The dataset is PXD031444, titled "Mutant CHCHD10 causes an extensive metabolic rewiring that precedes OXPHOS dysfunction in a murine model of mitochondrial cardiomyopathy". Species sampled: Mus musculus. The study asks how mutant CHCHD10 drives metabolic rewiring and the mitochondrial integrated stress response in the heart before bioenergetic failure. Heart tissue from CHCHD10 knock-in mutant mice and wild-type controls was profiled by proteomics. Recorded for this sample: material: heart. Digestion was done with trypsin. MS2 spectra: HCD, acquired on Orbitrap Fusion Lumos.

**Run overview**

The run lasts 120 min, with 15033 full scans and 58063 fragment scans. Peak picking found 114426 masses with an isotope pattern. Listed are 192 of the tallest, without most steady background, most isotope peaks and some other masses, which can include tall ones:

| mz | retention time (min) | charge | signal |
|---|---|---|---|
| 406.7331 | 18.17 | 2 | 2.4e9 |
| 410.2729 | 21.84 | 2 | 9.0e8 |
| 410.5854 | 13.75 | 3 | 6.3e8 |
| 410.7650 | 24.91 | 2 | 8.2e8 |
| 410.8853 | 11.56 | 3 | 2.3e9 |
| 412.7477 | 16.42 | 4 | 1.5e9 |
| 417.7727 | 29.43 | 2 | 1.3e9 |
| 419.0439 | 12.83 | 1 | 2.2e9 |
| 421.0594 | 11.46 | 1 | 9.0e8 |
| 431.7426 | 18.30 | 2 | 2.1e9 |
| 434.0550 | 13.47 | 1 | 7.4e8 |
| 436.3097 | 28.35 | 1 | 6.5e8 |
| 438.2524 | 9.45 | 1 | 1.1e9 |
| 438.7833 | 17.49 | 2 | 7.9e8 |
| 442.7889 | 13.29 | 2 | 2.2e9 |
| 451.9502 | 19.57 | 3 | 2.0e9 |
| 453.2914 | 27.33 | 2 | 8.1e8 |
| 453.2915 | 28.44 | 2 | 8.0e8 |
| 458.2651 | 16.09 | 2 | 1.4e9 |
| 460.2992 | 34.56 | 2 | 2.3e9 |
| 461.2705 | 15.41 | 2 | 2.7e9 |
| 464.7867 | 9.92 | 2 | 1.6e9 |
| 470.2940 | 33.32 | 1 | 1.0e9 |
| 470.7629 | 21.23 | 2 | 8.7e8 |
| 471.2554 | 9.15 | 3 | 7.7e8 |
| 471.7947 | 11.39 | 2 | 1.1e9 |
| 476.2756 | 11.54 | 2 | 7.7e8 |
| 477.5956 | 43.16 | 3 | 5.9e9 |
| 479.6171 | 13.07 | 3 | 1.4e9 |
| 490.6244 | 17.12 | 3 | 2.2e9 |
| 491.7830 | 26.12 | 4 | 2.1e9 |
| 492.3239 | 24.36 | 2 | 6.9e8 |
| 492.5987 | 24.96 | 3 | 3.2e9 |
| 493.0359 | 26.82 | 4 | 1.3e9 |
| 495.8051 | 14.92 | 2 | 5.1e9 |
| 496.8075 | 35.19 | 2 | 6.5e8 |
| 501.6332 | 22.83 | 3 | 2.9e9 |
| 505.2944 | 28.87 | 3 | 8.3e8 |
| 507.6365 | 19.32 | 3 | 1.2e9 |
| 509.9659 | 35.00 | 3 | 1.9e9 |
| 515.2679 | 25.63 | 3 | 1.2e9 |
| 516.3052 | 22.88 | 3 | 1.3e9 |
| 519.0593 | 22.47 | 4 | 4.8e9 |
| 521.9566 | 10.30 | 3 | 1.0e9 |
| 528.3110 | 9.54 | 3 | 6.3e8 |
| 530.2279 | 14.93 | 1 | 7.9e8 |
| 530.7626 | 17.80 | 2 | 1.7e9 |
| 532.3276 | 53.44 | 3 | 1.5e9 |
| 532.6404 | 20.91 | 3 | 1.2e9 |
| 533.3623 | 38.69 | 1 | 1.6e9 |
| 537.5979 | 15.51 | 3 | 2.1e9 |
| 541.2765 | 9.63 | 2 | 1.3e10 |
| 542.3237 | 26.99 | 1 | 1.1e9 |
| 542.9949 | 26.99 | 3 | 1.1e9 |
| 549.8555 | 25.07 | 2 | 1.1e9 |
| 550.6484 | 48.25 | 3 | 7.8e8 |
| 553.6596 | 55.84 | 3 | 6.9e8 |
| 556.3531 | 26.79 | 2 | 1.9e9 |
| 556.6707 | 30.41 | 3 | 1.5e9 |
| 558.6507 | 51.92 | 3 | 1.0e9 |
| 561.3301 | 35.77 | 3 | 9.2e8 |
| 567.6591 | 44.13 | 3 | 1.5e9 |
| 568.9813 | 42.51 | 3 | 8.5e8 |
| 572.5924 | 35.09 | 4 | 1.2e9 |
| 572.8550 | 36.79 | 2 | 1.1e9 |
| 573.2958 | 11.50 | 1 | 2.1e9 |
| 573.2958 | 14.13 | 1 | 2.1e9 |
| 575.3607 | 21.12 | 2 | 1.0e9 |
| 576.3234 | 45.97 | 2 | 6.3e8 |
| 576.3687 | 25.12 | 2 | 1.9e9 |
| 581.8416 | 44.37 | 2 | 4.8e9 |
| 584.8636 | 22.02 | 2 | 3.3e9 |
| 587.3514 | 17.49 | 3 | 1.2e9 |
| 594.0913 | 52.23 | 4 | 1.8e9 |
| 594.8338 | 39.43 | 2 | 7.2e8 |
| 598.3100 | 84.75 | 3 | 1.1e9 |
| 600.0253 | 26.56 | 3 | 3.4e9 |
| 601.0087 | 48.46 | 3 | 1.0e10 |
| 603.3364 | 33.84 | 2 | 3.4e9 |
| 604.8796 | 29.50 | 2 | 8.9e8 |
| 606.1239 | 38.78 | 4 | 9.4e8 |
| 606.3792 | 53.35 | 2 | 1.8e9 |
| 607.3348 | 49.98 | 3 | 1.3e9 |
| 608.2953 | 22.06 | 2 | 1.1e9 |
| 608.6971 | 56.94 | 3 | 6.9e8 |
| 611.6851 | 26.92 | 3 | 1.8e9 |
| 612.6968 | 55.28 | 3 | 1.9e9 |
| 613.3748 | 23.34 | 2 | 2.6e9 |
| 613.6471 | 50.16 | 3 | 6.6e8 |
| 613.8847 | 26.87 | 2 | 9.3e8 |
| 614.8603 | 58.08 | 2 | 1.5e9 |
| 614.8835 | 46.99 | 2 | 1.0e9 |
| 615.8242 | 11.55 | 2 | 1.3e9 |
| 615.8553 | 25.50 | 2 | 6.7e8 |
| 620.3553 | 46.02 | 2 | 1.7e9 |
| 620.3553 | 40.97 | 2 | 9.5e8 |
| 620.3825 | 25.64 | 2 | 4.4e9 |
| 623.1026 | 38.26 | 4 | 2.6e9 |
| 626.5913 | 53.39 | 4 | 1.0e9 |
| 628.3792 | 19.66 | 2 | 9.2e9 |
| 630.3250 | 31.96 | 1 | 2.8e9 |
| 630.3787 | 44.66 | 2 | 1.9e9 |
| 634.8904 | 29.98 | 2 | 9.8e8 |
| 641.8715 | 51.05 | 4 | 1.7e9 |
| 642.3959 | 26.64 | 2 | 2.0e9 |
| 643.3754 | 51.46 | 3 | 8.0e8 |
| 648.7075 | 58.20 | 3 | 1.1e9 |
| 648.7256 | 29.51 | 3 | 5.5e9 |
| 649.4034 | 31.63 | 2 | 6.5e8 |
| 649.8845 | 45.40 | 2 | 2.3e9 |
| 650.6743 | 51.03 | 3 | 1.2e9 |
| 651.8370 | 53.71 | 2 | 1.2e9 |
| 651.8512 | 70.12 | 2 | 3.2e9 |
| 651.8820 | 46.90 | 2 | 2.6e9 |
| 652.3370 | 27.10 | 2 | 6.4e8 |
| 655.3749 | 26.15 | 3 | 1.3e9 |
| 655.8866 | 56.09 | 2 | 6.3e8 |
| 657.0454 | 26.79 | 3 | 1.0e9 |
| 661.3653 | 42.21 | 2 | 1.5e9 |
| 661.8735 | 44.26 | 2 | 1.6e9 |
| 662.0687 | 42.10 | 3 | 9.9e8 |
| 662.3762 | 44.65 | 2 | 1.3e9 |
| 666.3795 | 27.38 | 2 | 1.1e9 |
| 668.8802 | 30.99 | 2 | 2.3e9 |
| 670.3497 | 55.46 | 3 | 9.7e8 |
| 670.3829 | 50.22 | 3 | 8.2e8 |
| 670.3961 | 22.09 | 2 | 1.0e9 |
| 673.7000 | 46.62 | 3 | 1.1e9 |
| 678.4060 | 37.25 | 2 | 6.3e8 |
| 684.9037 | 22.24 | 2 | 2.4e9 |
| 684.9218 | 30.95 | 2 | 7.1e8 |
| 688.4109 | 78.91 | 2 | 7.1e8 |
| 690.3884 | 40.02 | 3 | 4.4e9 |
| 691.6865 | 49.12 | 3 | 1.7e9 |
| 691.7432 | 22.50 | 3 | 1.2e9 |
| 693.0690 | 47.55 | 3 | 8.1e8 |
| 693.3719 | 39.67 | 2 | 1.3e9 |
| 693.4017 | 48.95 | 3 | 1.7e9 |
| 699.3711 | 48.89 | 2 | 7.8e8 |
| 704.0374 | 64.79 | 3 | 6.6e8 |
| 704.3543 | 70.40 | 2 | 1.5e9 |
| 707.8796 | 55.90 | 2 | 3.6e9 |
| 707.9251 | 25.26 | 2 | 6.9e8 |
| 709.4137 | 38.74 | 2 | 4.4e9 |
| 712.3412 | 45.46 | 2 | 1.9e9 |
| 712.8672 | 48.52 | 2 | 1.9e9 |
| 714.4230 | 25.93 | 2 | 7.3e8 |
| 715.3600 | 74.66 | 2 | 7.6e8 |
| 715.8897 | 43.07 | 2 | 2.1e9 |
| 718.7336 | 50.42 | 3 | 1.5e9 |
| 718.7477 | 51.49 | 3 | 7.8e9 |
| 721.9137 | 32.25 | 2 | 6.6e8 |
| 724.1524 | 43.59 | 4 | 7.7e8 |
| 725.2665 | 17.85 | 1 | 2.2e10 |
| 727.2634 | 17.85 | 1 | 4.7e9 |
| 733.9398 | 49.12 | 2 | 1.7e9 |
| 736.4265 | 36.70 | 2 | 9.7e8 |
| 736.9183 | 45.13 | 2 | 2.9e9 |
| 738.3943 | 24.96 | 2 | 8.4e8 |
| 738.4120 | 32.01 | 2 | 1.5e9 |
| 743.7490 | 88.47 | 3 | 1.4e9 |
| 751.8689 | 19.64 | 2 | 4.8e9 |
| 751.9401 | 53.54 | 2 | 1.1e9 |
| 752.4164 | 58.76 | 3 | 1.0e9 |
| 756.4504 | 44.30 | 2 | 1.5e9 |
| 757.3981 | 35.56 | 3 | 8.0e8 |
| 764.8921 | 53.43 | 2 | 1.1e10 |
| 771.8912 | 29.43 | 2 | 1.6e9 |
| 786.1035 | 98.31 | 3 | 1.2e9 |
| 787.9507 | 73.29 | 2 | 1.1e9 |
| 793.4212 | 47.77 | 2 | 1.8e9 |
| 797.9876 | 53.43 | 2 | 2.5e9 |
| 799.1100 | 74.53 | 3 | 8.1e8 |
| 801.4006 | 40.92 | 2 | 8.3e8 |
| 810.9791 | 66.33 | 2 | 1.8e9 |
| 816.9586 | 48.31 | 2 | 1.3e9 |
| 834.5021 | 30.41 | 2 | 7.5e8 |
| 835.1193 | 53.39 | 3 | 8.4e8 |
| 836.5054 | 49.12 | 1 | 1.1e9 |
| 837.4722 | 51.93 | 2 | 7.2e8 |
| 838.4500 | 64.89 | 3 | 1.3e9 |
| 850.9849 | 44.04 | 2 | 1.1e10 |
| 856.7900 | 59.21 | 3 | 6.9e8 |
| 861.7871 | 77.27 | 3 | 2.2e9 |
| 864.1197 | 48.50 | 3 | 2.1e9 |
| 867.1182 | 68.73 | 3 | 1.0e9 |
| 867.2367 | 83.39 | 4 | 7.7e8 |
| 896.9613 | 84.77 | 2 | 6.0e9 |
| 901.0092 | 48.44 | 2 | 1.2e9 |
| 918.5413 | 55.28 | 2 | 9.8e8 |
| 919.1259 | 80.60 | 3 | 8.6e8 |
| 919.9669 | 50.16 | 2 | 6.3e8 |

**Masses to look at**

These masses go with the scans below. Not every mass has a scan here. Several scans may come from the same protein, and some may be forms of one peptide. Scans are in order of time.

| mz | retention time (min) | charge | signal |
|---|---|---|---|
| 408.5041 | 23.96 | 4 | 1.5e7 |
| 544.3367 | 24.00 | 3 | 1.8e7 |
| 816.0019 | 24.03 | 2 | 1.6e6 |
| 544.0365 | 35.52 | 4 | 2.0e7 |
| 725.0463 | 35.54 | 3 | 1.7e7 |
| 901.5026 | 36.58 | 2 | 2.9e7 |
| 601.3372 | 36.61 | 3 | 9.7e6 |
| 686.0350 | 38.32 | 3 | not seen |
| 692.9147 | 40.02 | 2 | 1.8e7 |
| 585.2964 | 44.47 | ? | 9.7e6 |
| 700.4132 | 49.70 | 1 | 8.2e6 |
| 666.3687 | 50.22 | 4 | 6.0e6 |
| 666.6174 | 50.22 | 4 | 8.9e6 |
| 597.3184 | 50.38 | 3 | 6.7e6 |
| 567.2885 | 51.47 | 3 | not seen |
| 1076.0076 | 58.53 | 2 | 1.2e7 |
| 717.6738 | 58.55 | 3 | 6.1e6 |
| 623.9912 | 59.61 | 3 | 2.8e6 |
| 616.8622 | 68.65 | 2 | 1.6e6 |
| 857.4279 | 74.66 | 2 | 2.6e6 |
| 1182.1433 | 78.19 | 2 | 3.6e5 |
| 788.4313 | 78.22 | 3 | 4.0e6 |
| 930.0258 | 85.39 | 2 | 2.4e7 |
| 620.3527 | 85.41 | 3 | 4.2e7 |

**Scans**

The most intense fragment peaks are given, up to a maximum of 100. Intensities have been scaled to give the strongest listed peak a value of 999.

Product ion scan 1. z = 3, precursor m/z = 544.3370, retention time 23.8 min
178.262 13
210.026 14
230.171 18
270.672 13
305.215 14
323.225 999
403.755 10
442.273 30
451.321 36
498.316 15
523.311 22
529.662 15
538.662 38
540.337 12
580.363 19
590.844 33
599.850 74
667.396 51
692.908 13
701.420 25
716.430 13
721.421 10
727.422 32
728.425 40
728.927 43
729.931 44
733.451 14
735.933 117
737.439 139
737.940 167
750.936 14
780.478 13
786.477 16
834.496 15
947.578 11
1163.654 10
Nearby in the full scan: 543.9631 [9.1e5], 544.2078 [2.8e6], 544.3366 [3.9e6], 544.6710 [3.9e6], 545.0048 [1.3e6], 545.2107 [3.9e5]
Best match: RLNRPLTLSEK[+304.2071] (confidence 98%)
From: Aconitate hydratase, mitochondrial (Aco2, Q99KI0)
Marked peaks:
ion	m/z
y1 +K[+304.2071]	451.321
y2 +E	580.363
y3 +S	667.396
y4 +L	780.478
b4	540.337
b4^2+	270.672
b10^2+	590.844
b4-17	523.311
b6-17	733.451
b7-17	834.496
b8-17	947.578
b10-17	1163.654
parent-17^3+	538.662
intact tag	305.215

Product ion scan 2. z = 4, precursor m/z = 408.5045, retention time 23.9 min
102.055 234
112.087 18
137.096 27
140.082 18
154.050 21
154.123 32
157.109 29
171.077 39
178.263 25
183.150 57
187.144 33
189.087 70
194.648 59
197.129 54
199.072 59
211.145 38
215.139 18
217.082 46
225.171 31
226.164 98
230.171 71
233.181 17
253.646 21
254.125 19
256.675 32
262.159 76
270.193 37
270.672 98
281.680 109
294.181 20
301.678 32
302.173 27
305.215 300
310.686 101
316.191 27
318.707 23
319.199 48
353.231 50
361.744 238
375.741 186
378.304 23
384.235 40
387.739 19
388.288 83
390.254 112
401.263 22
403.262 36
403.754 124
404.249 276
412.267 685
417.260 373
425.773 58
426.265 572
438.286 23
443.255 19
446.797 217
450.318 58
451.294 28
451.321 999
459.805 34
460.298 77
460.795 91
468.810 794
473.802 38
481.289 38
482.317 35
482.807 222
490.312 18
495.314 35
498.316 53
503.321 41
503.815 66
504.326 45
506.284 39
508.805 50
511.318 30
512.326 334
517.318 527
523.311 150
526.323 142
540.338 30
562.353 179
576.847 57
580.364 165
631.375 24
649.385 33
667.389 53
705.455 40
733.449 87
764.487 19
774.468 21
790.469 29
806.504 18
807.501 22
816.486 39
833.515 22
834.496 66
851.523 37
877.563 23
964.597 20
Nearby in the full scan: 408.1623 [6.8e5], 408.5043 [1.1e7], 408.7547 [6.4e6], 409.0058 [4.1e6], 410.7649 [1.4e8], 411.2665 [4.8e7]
Same neutral mass as scan 1, in a different charge state and at about the same time. Recurring here: that scan's b4, b4^2+, y1, y2 and y3.
Best match: RLNRPLTLSEK[+304.2071] (confidence 99%)
From: Aconitate hydratase, mitochondrial (Aco2, Q99KI0)
Marked peaks:
ion	m/z
y1 +K[+304.2071]	451.321
y1^2+	226.164
y2 +E	580.364
y3 +S	667.389
b2 +RL	270.193
b3 +N	384.235
b4 +R	540.338
b4^2+	270.672
b5^2+ +P	319.199
b6^2+ +L	375.741
b7 +T	851.523
b7^2+	426.265
b8^2+ +L	482.807
b9^2+ +S	526.323
y2-18	562.353
y2-18^2+	281.680
y3-18	649.385
b4-17	523.311
b4-17^2+	262.159
b5-17^2+	310.686
b6-17	733.449
b7-18	833.515
b7-17	834.496
b7-18^2+	417.260
b8-18^2+	473.802
b9-18^2+	517.318
parent-17^4+	404.249
int(PL-28)	183.150
int(LT-28)	187.144
int(SE-28)	189.087
int(LT-18)	197.129
int(SE-18)	199.072
int(PL)	211.145
int(LT)	215.139
int(SE)	217.082
int(TLS)	302.173
int(LNRP)	481.289
Imm-E	102.055
Imm-R-17	112.087
intact tag	305.215

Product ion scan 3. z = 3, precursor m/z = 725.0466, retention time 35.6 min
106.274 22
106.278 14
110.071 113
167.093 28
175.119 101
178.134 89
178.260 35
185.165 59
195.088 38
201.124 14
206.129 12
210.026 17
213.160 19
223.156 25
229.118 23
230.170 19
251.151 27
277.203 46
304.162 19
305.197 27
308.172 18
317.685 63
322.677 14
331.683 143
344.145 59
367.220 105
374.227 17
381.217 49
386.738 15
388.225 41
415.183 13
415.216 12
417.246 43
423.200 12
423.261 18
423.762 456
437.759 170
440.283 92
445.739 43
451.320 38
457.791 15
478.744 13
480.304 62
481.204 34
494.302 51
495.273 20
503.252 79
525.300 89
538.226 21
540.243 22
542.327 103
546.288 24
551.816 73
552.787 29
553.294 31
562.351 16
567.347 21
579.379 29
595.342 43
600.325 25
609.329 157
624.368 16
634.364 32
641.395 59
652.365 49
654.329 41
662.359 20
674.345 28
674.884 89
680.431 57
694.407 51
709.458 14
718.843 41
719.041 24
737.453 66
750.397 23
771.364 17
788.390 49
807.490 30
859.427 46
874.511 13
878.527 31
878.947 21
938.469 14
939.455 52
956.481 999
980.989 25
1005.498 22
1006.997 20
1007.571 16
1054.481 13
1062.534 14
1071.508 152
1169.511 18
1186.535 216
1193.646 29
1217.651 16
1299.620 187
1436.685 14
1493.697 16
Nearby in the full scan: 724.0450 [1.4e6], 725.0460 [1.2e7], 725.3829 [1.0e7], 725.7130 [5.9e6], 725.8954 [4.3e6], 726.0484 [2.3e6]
Best match: [+304.2071]-IVYGHLDDPANQEIER (confidence 99%)
From: Aconitate hydratase, mitochondrial (Aco2, Q99KI0)
Marked peaks:
ion	m/z
y1 +R	175.119
y2 +E	304.162
y3 +I	417.246
y4 +E	546.288
y5 +Q	674.345
y6 +N	788.390
y7 +A	859.427
y8 +P	956.481
y8^2+	478.744
y9 +D	1071.508
y10 +D	1186.535
y11 +L	1299.620
y12 +H	1436.685
y12^2+	718.843
y13 +G	1493.697
b3 +[+304.2071]-IVY	680.431
b4 +G	737.453
b5 +H	874.511
b5^2+	437.759
b6^2+ +L	494.302
b7^2+ +D	551.816
b8 +D	1217.651
b8^2+	609.329
b11^2+ +PAN	750.397
b13^2+ +QE	878.947
y6-17	771.364
y8-18	938.469
y8-17	939.455
y9-17	1054.481
y10-17	1169.511
b8-18^2+	600.325
a4	709.458
parent-18^3+	719.041
int(GH-28)	167.093
int(GH)	195.088
int(LD-28)	201.124
int(HL-28)	223.156
int(LD)	229.118
int(HL)	251.151
int(GHL)	308.172
int(LDD)	344.145
int(GHLD)	423.200
int(HLDD)	481.204
int(PANQE)	540.243
Imm-H	110.071

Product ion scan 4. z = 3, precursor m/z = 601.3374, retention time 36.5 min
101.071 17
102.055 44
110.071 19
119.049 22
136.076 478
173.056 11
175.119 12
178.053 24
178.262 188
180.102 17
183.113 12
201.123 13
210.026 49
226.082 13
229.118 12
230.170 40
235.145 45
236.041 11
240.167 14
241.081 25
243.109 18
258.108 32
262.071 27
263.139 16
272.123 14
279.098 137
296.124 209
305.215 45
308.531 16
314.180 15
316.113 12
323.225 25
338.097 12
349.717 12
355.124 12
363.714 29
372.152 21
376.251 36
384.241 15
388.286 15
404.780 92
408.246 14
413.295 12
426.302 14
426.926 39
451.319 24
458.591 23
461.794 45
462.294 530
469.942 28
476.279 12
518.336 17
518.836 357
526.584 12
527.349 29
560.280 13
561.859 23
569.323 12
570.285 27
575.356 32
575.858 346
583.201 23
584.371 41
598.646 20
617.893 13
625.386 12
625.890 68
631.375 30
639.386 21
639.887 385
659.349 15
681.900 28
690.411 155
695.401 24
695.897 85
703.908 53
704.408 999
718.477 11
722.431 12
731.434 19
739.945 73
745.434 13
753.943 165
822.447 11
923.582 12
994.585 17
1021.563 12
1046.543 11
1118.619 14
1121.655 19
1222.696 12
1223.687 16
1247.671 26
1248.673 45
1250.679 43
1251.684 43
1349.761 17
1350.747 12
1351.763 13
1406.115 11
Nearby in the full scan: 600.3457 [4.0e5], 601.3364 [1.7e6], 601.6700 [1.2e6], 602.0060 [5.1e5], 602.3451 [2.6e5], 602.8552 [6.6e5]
Best match: [+304.2071]-AK[+304.2071]DINQEVYN (confidence 99%)
From: Aconitate hydratase, mitochondrial (Aco2, Q99KI0)
Marked peaks:
ion	m/z
y2 +YN	296.124
b1 +[+304.2071]-A	376.251
b2^2+ +K[+304.2071]	404.780
b3 +D	923.582
b3^2+	462.294
b4^2+ +I	518.836
b5^2+ +N	575.858
b6^2+ +Q	639.887
b7^2+ +E	704.408
b8^2+ +V	753.943
y2-17	279.098
b6-17^2+	631.375
b7-18^2+	695.401
b7-17^2+	695.897
b8-17^2+	745.434
int(DI-28)	201.123
int(DI)	229.118
int(VY-28)	235.145
int(NQ)	243.109
int(QE)	258.108
int(VY)	263.139
int(NQE)	372.152
Imm-Q	101.071
Imm-E	102.055
Imm-Y	136.076
intact tag	305.215

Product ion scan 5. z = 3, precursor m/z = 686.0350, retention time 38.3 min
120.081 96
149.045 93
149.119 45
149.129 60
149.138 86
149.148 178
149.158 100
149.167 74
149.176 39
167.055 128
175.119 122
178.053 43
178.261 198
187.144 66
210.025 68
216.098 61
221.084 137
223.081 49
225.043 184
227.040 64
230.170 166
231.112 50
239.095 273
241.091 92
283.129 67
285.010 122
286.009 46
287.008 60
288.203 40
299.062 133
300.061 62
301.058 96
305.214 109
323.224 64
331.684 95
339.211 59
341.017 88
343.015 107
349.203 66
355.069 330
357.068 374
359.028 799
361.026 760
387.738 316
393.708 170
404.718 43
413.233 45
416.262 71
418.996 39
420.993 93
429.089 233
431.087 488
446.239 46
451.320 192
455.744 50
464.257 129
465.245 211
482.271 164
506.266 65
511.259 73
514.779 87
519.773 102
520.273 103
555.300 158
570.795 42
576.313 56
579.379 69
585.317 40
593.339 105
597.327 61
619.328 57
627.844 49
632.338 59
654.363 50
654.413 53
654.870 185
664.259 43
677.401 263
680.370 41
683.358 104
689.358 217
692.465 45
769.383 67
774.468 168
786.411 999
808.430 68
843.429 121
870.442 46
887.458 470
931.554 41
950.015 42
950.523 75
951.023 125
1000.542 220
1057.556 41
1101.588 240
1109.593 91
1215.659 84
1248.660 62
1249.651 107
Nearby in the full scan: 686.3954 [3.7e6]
Best match: C[+57.0215]K[+304.2071]SQFTITPGSEQIR (confidence 99%)
From: Aconitate hydratase, mitochondrial (Aco2, Q99KI0)
Marked peaks:
ion	m/z
y1 +R	175.119
y2 +I	288.203
y3 +Q	416.262
y5 +SE	632.338
y6 +G	689.358
y7 +P	786.411
y7^2+	393.708
y8 +T	887.458
y9 +I	1000.542
y10 +T	1101.588
y11 +F	1248.660
b2 +C[+57.0215]K[+304.2071]	593.339
b3 +S	680.370
b4 +Q	808.430
b4^2+	404.718
b7^2+ +FTI	585.317
y7-17	769.383
b2-17	576.313
b3-18^2+	331.684
b6-18^2+	519.773
Imm-F	120.081
intact tag	305.214
b6-18^2+ isotope	520.273

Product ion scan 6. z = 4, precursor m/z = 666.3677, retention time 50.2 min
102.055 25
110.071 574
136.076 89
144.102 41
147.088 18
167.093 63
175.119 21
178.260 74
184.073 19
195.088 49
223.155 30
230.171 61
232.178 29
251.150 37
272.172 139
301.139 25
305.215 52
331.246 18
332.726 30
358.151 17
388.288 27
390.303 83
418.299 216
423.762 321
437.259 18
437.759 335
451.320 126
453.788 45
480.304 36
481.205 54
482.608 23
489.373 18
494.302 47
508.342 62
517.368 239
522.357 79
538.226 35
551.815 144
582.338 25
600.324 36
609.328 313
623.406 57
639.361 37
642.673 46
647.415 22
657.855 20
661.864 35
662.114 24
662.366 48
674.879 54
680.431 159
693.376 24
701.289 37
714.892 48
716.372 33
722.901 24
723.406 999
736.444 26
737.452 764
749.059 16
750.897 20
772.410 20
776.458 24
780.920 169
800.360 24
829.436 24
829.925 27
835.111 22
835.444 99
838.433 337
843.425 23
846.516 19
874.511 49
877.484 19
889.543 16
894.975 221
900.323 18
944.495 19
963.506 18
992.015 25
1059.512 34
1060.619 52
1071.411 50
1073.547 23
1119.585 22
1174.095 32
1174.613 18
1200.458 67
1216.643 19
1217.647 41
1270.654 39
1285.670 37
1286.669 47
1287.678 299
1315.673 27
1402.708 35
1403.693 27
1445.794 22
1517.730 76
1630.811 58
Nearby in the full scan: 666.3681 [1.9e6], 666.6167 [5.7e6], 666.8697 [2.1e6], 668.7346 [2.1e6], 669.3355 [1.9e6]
Compared with scan 3, the neutral mass is about 489.32 Da heavier. Recurring here: that scan's b3, b4, b5, b5^2+, b6^2+, b7^2+, b8 and b8^2+. Shifted by that mass, divided by the ion's charge: that scan's y8 to 1445.794 (y10 here), y8^2+ to 723.406 (y10^2+ here), y12^2+ to 963.506 (y14^2+ here).
Best match: [+304.2071]-IVYGHLDDPANQEIERGK[+304.2071] (confidence 99%)
From: Aconitate hydratase, mitochondrial (Aco2, Q99KI0)
Marked peaks:
ion	m/z
y1 +K[+304.2071]	451.320
y2 +G	508.342
y3^2+ +R	332.726
y5^2+ +IE	453.788
y7^2+ +QE	582.338
y8^2+ +N	639.361
y9^2+ +A	674.879
y10 +P	1445.794
y10^2+	723.406
y10^3+	482.608
y11^2+ +D	780.920
y12^2+ +D	838.433
y13^2+ +L	894.975
y14^2+ +H	963.506
y14^3+	642.673
y15^2+ +G	992.015
y16^2+ +Y	1073.547
y17^3+ +V	749.059
b1 +[+304.2071]-I	418.299
b2 +V	517.368
b3 +Y	680.431
b4 +G	737.452
b5 +H	874.511
b5^2+	437.759
b6^2+ +L	494.302
b7^2+ +D	551.815
b8 +D	1217.647
b8^2+	609.328
b9^2+ +P	657.855
b10^2+ +A	693.376
y3-17	647.415
y4-17	776.458
y5-17	889.543
y10-17^2+	714.892
y11-17^2+	772.410
y12-18^2+	829.436
y12-17^2+	829.925
b8-18^2+	600.324
a1	390.303
a2	489.373
a5	846.516
parent-18^4+	661.864
parent-17^4+	662.114
int(GH-28)	167.093
int(GH)	195.088
int(HL-28)	223.155
int(HL)	251.150
int(YGH)	358.151
int(HLDD)	481.205
Imm-E	102.055
Imm-H	110.071
Imm-Y	136.076
intact tag	305.215
parent-17^4+ isotope	662.366

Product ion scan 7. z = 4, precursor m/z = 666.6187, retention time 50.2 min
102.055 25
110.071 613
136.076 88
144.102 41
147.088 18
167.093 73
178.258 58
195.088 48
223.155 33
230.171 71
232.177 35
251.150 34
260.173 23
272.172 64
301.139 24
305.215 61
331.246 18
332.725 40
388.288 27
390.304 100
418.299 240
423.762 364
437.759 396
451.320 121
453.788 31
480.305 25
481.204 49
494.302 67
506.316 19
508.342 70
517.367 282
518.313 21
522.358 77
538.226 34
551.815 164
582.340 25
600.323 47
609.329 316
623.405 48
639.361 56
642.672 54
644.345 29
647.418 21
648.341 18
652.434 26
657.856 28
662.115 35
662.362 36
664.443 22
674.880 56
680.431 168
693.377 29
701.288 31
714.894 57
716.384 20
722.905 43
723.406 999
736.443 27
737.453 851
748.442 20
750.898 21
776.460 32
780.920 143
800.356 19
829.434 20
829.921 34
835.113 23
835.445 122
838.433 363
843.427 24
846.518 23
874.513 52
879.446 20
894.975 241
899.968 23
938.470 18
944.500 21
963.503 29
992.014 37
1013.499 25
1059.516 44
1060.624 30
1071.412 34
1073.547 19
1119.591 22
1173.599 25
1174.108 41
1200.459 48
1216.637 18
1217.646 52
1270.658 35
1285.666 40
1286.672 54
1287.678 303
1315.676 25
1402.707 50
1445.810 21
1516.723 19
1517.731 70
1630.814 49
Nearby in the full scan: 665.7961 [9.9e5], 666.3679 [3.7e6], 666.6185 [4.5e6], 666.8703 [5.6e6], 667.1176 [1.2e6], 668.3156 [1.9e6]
Best match: [+304.2071]-IVYGHLDDPANQEIERGK[+304.2071] at M+1 (confidence 99%)
From: Aconitate hydratase, mitochondrial (Aco2, Q99KI0)
Marked peaks:
ion	m/z
y1 +K[+304.2071]	451.320
y2 +G	508.342
y3 +R	664.443
y3^2+	332.725
y5^2+ +IE	453.788
y6^2+ +E	518.313
y7^2+ +Q	582.340
y8^2+ +N	639.361
y9^2+ +A	674.880
y10 +P	1445.810
y10^2+	723.406
y11^2+ +D	780.920
y12^2+ +D	838.433
y13^2+ +L	894.975
y14^2+ +H	963.503
y14^3+	642.672
y15^2+ +G	992.014
y16^2+ +Y	1073.547
b1 +[+304.2071]-I	418.299
b2 +V	517.367
b3 +Y	680.431
b4 +G	737.453
b5 +H	874.513
b5^2+	437.759
b6^2+ +L	494.302
b7^2+ +D	551.815
b8 +D	1217.646
b8^2+	609.329
b9^2+ +P	657.856
b10^2+ +A	693.377
y3-17	647.418
y4-17	776.460
y10-17^2+	714.894
y12-18^2+	829.434
y12-17^2+	829.921
b8-18^2+	600.323
a1	390.304
a3	652.434
a5	846.518
parent-17^4+	662.115
int(GH-28)	167.093
int(GH)	195.088
int(HL-28)	223.155
int(HL)	251.150
int(HLDD)	481.204
Imm-E	102.055
Imm-H	110.071
Imm-Y	136.076
intact tag	305.215
parent-17^4+ isotope	662.362

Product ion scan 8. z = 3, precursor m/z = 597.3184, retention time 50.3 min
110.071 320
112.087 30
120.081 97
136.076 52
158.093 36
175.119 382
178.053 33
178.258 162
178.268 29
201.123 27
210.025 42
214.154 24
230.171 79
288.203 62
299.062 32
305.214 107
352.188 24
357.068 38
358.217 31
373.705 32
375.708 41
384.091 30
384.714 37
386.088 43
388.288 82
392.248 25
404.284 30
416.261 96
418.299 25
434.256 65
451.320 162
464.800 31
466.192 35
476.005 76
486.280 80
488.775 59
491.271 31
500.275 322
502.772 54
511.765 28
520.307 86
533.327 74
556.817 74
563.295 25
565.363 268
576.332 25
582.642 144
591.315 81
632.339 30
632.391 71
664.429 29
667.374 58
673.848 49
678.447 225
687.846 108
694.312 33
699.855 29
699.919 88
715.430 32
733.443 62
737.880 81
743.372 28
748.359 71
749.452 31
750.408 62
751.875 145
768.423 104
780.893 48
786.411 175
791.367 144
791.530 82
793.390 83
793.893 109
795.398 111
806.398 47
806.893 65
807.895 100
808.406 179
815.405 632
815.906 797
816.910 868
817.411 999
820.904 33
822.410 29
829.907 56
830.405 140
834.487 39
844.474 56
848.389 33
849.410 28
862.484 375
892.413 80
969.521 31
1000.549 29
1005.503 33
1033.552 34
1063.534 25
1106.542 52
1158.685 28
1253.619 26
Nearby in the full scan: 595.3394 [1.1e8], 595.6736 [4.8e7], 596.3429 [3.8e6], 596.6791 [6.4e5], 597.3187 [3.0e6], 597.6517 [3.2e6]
Best match: no confident match

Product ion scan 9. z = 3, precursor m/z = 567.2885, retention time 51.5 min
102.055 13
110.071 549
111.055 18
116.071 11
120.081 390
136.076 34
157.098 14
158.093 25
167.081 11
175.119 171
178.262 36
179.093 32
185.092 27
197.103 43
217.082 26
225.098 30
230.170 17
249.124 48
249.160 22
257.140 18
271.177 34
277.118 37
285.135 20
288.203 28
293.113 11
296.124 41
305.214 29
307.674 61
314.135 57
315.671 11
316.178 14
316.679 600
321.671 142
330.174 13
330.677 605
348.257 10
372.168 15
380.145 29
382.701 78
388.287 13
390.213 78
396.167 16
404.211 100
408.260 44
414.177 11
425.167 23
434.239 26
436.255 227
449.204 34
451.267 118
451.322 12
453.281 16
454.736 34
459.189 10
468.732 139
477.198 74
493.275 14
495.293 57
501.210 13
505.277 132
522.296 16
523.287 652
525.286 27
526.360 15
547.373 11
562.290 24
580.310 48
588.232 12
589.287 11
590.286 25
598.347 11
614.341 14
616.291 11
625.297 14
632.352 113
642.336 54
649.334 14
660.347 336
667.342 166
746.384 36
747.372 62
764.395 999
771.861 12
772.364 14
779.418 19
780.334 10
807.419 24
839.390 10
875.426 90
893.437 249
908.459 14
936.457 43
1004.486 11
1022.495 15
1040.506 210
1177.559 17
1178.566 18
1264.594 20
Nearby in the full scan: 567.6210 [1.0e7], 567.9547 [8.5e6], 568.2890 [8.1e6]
Best match: [+304.2071]-MSHFEPSEYIR (confidence 99%)
From: Aconitate hydratase, mitochondrial (Aco2, Q99KI0)
Marked peaks:
ion	m/z
y1 +R	175.119
y2 +I	288.203
y3 +Y	451.267
y4 +E	580.310
y5 +S	667.342
y6 +P	764.395
y6^2+	382.701
y7 +E	893.437
y8 +F	1040.506
y9 +H	1177.559
y9^2+	589.287
y10 +S	1264.594
b1 +[+304.2071]-M	436.255
b2 +S	523.287
b3 +H	660.347
b3^2+	330.677
b4 +F	807.419
b4^2+	404.211
b5 +E	936.457
b5^2+	468.732
b8^2+ +PSE	625.297
y1-17	158.093
y2-17	271.177
y3-17	434.239
y5-18	649.334
y6-18	746.384
y6-17	747.372
y7-18	875.426
y8-18	1022.495
b2-18	505.277
b3-18	642.336
b3-18^2+	321.671
b8-18^2+	616.291
a1	408.260
a2	495.293
a3	632.352
a4	779.418
a5	908.459
int(PS-28)	157.098
int(PS-18)	167.081
int(PS)	185.092
int(SH-28)	197.103
int(SE)	217.082
int(SH)	225.098
int(FE-28)	249.124
int(HF-28)	257.140
int(FE)	277.118
int(HF)	285.135
int(EY)	293.113
int(EPS-18)	296.124
int(EPS)	314.135
int(SHF)	372.168
int(SEY)	380.145
int(HFE-18)	396.167
int(HFE)	414.177
int(PSEY)	477.198
int(SHFE)	501.210
int(PSEYI)	590.286
Imm-E	102.055
Imm-H	110.071
Imm-F	120.081
Imm-Y	136.076
intact tag	305.214
y9 isotope	1178.566

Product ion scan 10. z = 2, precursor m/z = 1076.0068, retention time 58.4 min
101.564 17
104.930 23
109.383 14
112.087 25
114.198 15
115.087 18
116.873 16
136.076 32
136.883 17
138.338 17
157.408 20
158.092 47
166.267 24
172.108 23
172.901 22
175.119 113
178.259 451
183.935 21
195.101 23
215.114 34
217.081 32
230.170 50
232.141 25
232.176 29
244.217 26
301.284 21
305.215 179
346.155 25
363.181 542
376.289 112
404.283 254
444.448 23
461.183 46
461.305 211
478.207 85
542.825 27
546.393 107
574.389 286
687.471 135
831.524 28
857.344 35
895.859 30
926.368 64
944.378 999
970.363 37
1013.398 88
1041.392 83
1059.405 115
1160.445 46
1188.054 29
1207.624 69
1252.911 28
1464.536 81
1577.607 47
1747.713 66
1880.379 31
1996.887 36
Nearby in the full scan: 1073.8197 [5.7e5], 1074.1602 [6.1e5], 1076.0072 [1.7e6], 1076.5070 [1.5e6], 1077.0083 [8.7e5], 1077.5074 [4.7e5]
Best match: [+304.2071]-VGLIGSC[+57.0215]TN[+0.9840]SSYEDMGR (confidence 99%)
From: Aconitate hydratase, mitochondrial (Aco2, Q99KI0)
Marked peaks:
ion	m/z
y1 +R	175.119
y2 +G	232.141
y3 +M	363.181
y4 +D	478.207
y7 +SYE	857.344
y8 +S	944.378
y9 +N[+0.9840]	1059.405
y10 +T	1160.445
y13 +GSC[+57.0215]	1464.536
y14 +I	1577.607
y16 +GL	1747.713
b1 +[+304.2071]-V	404.283
b2 +G	461.305
b3 +L	574.389
b4 +I	687.471
b6 +GS	831.524
b9 +C[+57.0215]TN[+0.9840]	1207.624
y1-17	158.092
y2-17	215.114
y3-17	346.155
y4-17	461.183
y8-18	926.368
y9-18	1041.392
a1	376.289
a3	546.393
int(TN[+0.9840])	217.081
Imm-R-17	112.087
Imm-Y	136.076
intact tag	305.215

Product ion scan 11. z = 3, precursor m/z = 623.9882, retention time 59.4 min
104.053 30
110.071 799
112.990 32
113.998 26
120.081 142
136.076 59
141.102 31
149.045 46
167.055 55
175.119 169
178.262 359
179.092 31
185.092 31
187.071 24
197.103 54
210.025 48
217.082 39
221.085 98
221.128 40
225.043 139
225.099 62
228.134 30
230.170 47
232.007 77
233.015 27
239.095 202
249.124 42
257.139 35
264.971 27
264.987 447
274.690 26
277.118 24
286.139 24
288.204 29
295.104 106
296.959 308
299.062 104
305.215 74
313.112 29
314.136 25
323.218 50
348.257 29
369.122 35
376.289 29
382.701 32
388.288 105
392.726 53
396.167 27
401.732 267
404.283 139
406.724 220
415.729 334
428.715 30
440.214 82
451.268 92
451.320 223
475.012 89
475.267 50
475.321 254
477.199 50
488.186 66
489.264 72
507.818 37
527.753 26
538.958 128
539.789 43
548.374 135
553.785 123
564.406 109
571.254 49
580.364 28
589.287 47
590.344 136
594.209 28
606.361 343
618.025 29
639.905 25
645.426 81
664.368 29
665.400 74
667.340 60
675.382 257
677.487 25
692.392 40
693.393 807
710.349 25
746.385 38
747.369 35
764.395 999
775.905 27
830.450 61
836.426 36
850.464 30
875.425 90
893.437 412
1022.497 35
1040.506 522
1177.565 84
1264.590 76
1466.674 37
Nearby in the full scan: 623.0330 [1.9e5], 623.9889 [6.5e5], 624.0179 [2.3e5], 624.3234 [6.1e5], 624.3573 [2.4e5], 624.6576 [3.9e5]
Against scan 9, this peptide measures about 170.10 Da heavier. Recurring here: that scan's y5, y6, y6^2+, y7, y8, y9, y9^2+ and y10. Shifted by that mass, divided by the ion's charge: that scan's b1 to 606.361 (b3 here), b2 to 693.393 (b4 here), b3 to 830.450 (b5 here), b3^2+ to 415.729 (b5^2+ here), b4^2+ to 489.264 (b6^2+ here).
Best match: [+304.2071]-VAMSHFEPSEYIR (confidence 99%)
From: Aconitate hydratase, mitochondrial (Aco2, Q99KI0)
Marked peaks:
ion	m/z
y1 +R	175.119
y2 +I	288.204
y3 +Y	451.268
y5 +SE	667.340
y6 +P	764.395
y6^2+	382.701
y7 +E	893.437
y8 +F	1040.506
y9 +H	1177.565
y9^2+	589.287
y10 +S	1264.590
y12 +AM	1466.674
b1 +[+304.2071]-V	404.283
b2 +A	475.321
b3 +M	606.361
b4 +S	693.393
b5 +H	830.450
b5^2+	415.729
b6^2+ +F	489.264
b7^2+ +E	553.785
b10^2+ +PSE	710.349
y6-18	746.385
y6-17	747.369
y7-18	875.425
y8-18	1022.497
b4-18	675.382
b5-18^2+	406.724
a1	376.289
a4	665.400
int(PS)	185.092
int(SH-28)	197.103
int(SE)	217.082
int(SH)	225.099
int(FE-28)	249.124
int(FE)	277.118
int(EPS)	314.136
int(PSEY)	477.199
Imm-M	104.053
Imm-H	110.071
Imm-F	120.081
Imm-Y	136.076
intact tag	305.215

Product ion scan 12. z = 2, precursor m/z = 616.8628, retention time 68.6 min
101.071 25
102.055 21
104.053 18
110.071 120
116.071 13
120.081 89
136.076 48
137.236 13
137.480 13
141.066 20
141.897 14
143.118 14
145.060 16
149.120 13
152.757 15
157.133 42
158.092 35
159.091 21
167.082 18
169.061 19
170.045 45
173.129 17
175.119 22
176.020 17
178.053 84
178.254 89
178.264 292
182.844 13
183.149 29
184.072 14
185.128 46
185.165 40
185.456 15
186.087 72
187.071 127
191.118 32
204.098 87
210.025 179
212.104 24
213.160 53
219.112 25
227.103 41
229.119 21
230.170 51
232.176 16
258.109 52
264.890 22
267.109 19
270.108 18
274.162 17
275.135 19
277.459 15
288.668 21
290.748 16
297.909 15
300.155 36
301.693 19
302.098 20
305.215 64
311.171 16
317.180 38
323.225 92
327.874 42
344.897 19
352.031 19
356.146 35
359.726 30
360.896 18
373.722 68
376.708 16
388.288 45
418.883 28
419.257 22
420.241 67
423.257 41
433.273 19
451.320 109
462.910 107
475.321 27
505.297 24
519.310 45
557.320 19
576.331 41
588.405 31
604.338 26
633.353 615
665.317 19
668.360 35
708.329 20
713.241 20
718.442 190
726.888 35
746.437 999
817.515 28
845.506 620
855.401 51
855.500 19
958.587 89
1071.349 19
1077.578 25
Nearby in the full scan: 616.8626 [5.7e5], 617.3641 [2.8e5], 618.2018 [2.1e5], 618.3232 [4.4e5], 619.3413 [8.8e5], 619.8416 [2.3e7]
Best match: [+304.2071]-DVGGIVLANA (confidence 99%)
From: Aconitate hydratase, mitochondrial (Aco2, Q99KI0)
Marked peaks:
ion	m/z
y2 +NA	204.098
y3 +A	275.135
b1 +[+304.2071]-D	420.241
b2 +V	519.310
b3 +G	576.331
b4 +G	633.353
b5 +I	746.437
b6 +V	845.506
b7 +L	958.587
y2-18	186.087
y2-17	187.071
y3-17	258.109
a5	718.442
a6	817.515
int(LA-28)	157.133
int(LA)	185.128
int(IV-28)	185.165
int(IV)	213.160
intact tag	305.215

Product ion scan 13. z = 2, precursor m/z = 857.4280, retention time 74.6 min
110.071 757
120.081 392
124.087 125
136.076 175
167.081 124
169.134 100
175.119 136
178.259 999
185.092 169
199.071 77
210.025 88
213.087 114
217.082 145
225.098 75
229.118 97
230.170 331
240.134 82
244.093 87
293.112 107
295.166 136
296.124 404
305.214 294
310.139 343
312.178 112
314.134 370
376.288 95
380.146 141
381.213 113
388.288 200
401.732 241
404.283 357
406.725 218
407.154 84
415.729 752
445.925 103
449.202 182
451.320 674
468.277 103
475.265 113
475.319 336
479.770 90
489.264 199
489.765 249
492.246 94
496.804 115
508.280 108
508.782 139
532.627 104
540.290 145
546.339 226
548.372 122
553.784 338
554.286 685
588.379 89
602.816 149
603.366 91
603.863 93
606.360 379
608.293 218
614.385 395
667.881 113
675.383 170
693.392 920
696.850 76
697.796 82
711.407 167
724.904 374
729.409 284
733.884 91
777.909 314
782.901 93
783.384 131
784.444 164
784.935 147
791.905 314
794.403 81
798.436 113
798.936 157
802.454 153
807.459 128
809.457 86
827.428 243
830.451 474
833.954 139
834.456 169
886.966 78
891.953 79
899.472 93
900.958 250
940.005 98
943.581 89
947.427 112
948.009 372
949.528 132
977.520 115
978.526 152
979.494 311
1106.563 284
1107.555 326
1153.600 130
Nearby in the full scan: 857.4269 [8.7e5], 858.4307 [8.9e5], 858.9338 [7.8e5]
Compared with scan 11, the neutral mass is about 156.10 Da lighter. The peaks in common include scan 11's b1, b2, b3, b4, b5, b6^2+ and b7^2+. Moved by the same mass: scan 11's y3 to 295.166 (y2 here), y6 to 608.293 (y5 here).
Best match: [+304.2071]-VAMSHFEPSEYI (confidence 99%)
From: Aconitate hydratase, mitochondrial (Aco2, Q99KI0)
Marked peaks:
ion	m/z
y2 +YI	295.166
y5 +PSE	608.293
b1 +[+304.2071]-V	404.283
b2 +A	475.319
b3 +M	606.360
b4 +S	693.392
b5 +H	830.451
b6 +F	977.520
b6^2+	489.264
b7 +E	1106.563
b7^2+	553.784
b4-18	675.383
a1	376.288
a5	802.454
a6	949.528
int(EPS-18)	296.124
int(EPS)	314.134
int(SEY)	380.146
Imm-H	110.071
Imm-F	120.081
Imm-Y	136.076
intact tag	305.214

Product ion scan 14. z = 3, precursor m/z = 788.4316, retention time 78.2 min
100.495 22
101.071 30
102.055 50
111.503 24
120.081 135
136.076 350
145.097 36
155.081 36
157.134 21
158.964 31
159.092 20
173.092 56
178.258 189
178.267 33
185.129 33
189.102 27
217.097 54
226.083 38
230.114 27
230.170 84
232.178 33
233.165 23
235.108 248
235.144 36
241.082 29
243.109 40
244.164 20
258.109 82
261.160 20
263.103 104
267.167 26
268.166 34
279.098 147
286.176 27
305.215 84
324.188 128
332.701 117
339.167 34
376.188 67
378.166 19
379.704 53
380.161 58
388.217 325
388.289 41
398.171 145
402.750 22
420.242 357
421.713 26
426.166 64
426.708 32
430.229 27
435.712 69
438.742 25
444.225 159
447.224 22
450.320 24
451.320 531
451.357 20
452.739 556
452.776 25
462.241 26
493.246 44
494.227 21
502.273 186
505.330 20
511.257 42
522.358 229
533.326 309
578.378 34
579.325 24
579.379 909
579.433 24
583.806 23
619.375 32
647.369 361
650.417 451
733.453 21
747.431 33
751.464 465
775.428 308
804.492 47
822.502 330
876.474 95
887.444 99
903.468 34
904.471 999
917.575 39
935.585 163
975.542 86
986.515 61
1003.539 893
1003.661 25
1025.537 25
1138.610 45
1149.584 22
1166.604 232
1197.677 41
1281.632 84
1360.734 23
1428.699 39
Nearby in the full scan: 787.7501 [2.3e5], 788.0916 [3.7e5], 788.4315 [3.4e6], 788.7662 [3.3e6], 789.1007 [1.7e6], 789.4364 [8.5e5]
Best match: [+304.2071]-DINQEVYN[+0.9840]FLATAGAK[+304.2071] (confidence 99%)
From: Aconitate hydratase, mitochondrial (Aco2, Q99KI0)
Marked peaks:
ion	m/z
y1 +K[+304.2071]	451.320
y2 +A	522.358
y3 +G	579.379
y4 +A	650.417
y5 +T	751.464
y6 +A	822.502
y7 +L	935.585
y9 +N[+0.9840]F	1197.677
y10 +Y	1360.734
b1 +[+304.2071]-D	420.242
b2 +I	533.326
b3 +N	647.369
b4 +Q	775.428
b5 +E	904.471
b6 +V	1003.539
b7 +Y	1166.604
b8 +N[+0.9840]	1281.632
b9 +F	1428.699
y5-18	733.453
y6-18	804.492
y6-18^2+	402.750
y7-18	917.575
b5-17	887.444
b6-17	986.515
b7-17	1149.584
a2	505.330
a3	619.375
a4	747.431
a5	876.474
a6	975.542
a7	1138.610
int(AT-28)	145.097
int(AT-18)	155.081
int(LA-28)	157.134
int(AT)	173.092
int(LA)	185.129
int(TAG)	230.114
int(FL-28)	233.165
int(N[+0.9840]F-28)	235.108
int(NQ)	243.109
int(QE)	258.109
int(FL)	261.160
int(N[+0.9840]F)	263.103
int(LAT-18)	268.166
int(YN[+0.9840])	279.098
int(LAT)	286.176
int(N[+0.9840]FL)	376.188
int(VYN[+0.9840])	378.166
int(YN[+0.9840]F)	426.166
int(N[+0.9840]FLA)	447.224
Imm-Q	101.071
Imm-E	102.055
Imm-F	120.081
Imm-Y	136.076
intact tag	305.215

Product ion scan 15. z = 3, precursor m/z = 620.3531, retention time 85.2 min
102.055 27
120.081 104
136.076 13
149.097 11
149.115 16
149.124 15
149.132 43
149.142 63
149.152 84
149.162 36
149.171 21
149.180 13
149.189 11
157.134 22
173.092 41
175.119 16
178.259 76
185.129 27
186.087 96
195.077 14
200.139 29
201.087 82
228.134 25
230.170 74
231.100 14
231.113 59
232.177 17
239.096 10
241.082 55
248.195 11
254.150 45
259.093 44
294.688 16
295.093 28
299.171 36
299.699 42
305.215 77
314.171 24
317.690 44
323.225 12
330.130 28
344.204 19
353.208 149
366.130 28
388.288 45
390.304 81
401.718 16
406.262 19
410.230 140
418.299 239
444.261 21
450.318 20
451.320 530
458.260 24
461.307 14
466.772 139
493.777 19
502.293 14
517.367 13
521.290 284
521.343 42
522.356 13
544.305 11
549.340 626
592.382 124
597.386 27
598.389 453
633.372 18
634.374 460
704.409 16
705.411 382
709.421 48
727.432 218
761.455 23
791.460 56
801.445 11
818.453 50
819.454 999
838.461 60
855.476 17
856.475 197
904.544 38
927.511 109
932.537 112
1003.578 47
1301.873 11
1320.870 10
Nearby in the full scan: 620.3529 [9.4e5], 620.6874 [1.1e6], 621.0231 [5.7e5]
Best match: [+304.2071]-TDIANLAEEFK[+304.2071] (confidence 99%)
From: Aconitate hydratase, mitochondrial (Aco2, Q99KI0)
Marked peaks:
ion	m/z
y1 +K[+304.2071]	451.320
y2 +F	598.389
y2^2+	299.699
y3 +E	727.432
y4 +E	856.475
y5 +A	927.511
b1 +[+304.2071]-T	406.262
b2 +D	521.290
b3 +I	634.374
b4 +A	705.411
b5 +N	819.454
b6 +L	932.537
b7 +A	1003.578
y3-18	709.421
y4-18	838.461
b5-18	801.445
a5	791.460
a6	904.544
int(IA-28)	157.134
int(AE-28)	173.092
int(IA)	185.129
int(AN)	186.087
int(NL-28)	200.139
int(AE)	201.087
int(NL)	228.134
int(EE-28)	231.100
int(EE-18)	241.082
int(EE)	259.093
int(IAN)	299.171
int(LAE)	314.171
int(AEE)	330.130
Imm-E	102.055
Imm-F	120.081
intact tag	305.215

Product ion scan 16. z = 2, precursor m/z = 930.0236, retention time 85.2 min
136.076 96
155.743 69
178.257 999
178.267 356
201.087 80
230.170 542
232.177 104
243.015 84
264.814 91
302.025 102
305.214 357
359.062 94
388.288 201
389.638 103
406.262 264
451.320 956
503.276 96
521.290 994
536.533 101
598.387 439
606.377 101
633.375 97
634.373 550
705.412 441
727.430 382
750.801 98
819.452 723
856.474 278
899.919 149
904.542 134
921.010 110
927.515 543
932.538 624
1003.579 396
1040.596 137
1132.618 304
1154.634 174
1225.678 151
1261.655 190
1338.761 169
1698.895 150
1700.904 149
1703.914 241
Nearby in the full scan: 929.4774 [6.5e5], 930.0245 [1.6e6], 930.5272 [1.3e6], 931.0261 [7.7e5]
The same neutral mass as scan 15, in a different charge state and at about the same time. Recurring here: scan 15's b5, b6, b7, y1, y2, y3, y4 and y5.
Best match: [+304.2071]-TDIANLAEEFK[+304.2071] (confidence 99%)
From: Aconitate hydratase, mitochondrial (Aco2, Q99KI0)
Marked peaks:
ion	m/z
y1 +K[+304.2071]	451.320
y2 +F	598.387
y3 +E	727.430
y4 +E	856.474
y5 +A	927.515
y6 +L	1040.596
y7 +N	1154.634
y8 +A	1225.678
y9 +I	1338.761
b1 +[+304.2071]-T	406.262
b2 +D	521.290
b3 +I	634.373
b4 +A	705.412
b5 +N	819.452
b6 +L	932.538
b7 +A	1003.579
b8 +E	1132.618
b9 +E	1261.655
b2-18	503.276
a3	606.377
a6	904.542
parent-18^2+	921.010
int(AE)	201.087
intact tag	305.214

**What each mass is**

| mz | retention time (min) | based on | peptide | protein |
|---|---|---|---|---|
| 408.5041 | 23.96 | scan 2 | RLNRPLTLSEK[+304.2071] | Aco2 |
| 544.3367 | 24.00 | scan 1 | RLNRPLTLSEK[+304.2071] | Aco2 |
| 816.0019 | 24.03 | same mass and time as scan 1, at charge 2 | RLNRPLTLSEK[+304.2071] | Aco2 |
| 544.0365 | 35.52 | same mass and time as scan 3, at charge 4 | [+304.2071]-IVYGHLDDPANQEIER | Aco2 |
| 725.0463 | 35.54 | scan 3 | [+304.2071]-IVYGHLDDPANQEIER | Aco2 |
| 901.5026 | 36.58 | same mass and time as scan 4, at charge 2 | [+304.2071]-AK[+304.2071]DINQEVYN | Aco2 |
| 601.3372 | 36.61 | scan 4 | [+304.2071]-AK[+304.2071]DINQEVYN | Aco2 |
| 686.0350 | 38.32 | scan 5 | C[+57.0215]K[+304.2071]SQFTITPGSEQIR | Aco2 |
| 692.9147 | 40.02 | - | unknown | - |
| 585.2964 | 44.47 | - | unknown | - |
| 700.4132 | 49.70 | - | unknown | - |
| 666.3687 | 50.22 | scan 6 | [+304.2071]-IVYGHLDDPANQEIERGK[+304.2071] | Aco2 |
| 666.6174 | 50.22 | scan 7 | [+304.2071]-IVYGHLDDPANQEIERGK[+304.2071] at M+1 | Aco2 |
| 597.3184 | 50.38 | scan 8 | unknown | - |
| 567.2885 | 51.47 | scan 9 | [+304.2071]-MSHFEPSEYIR | Aco2 |
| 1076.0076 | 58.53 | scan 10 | [+304.2071]-VGLIGSC[+57.0215]TN[+0.9840]SSYEDMGR | Aco2 |
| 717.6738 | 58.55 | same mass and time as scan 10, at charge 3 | [+304.2071]-VGLIGSC[+57.0215]TN[+0.9840]SSYEDMGR | Aco2 |
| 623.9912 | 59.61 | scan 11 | [+304.2071]-VAMSHFEPSEYIR | Aco2 |
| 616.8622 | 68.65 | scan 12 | [+304.2071]-DVGGIVLANA | Aco2 |
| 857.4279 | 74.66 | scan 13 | [+304.2071]-VAMSHFEPSEYI | Aco2 |
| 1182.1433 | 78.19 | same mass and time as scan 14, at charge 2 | [+304.2071]-DINQEVYN[+0.9840]FLATAGAK[+304.2071] | Aco2 |
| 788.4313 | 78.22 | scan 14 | [+304.2071]-DINQEVYN[+0.9840]FLATAGAK[+304.2071] | Aco2 |
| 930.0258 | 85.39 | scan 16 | [+304.2071]-TDIANLAEEFK[+304.2071] | Aco2 |
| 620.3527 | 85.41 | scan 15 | [+304.2071]-TDIANLAEEFK[+304.2071] | Aco2 |

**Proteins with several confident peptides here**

- Scans 1, 2, 3, 4, 5, 6, 7, 9, 10, 11, 12, 13, 14, 15 and 16: 12 peptides of Aconitate hydratase, mitochondrial (Aco2, Q99KI0). These scans cover residues 32-44, 58-86, 143-160, 313-323, 379-395, 410-424 and 438-447 of its 780 residues.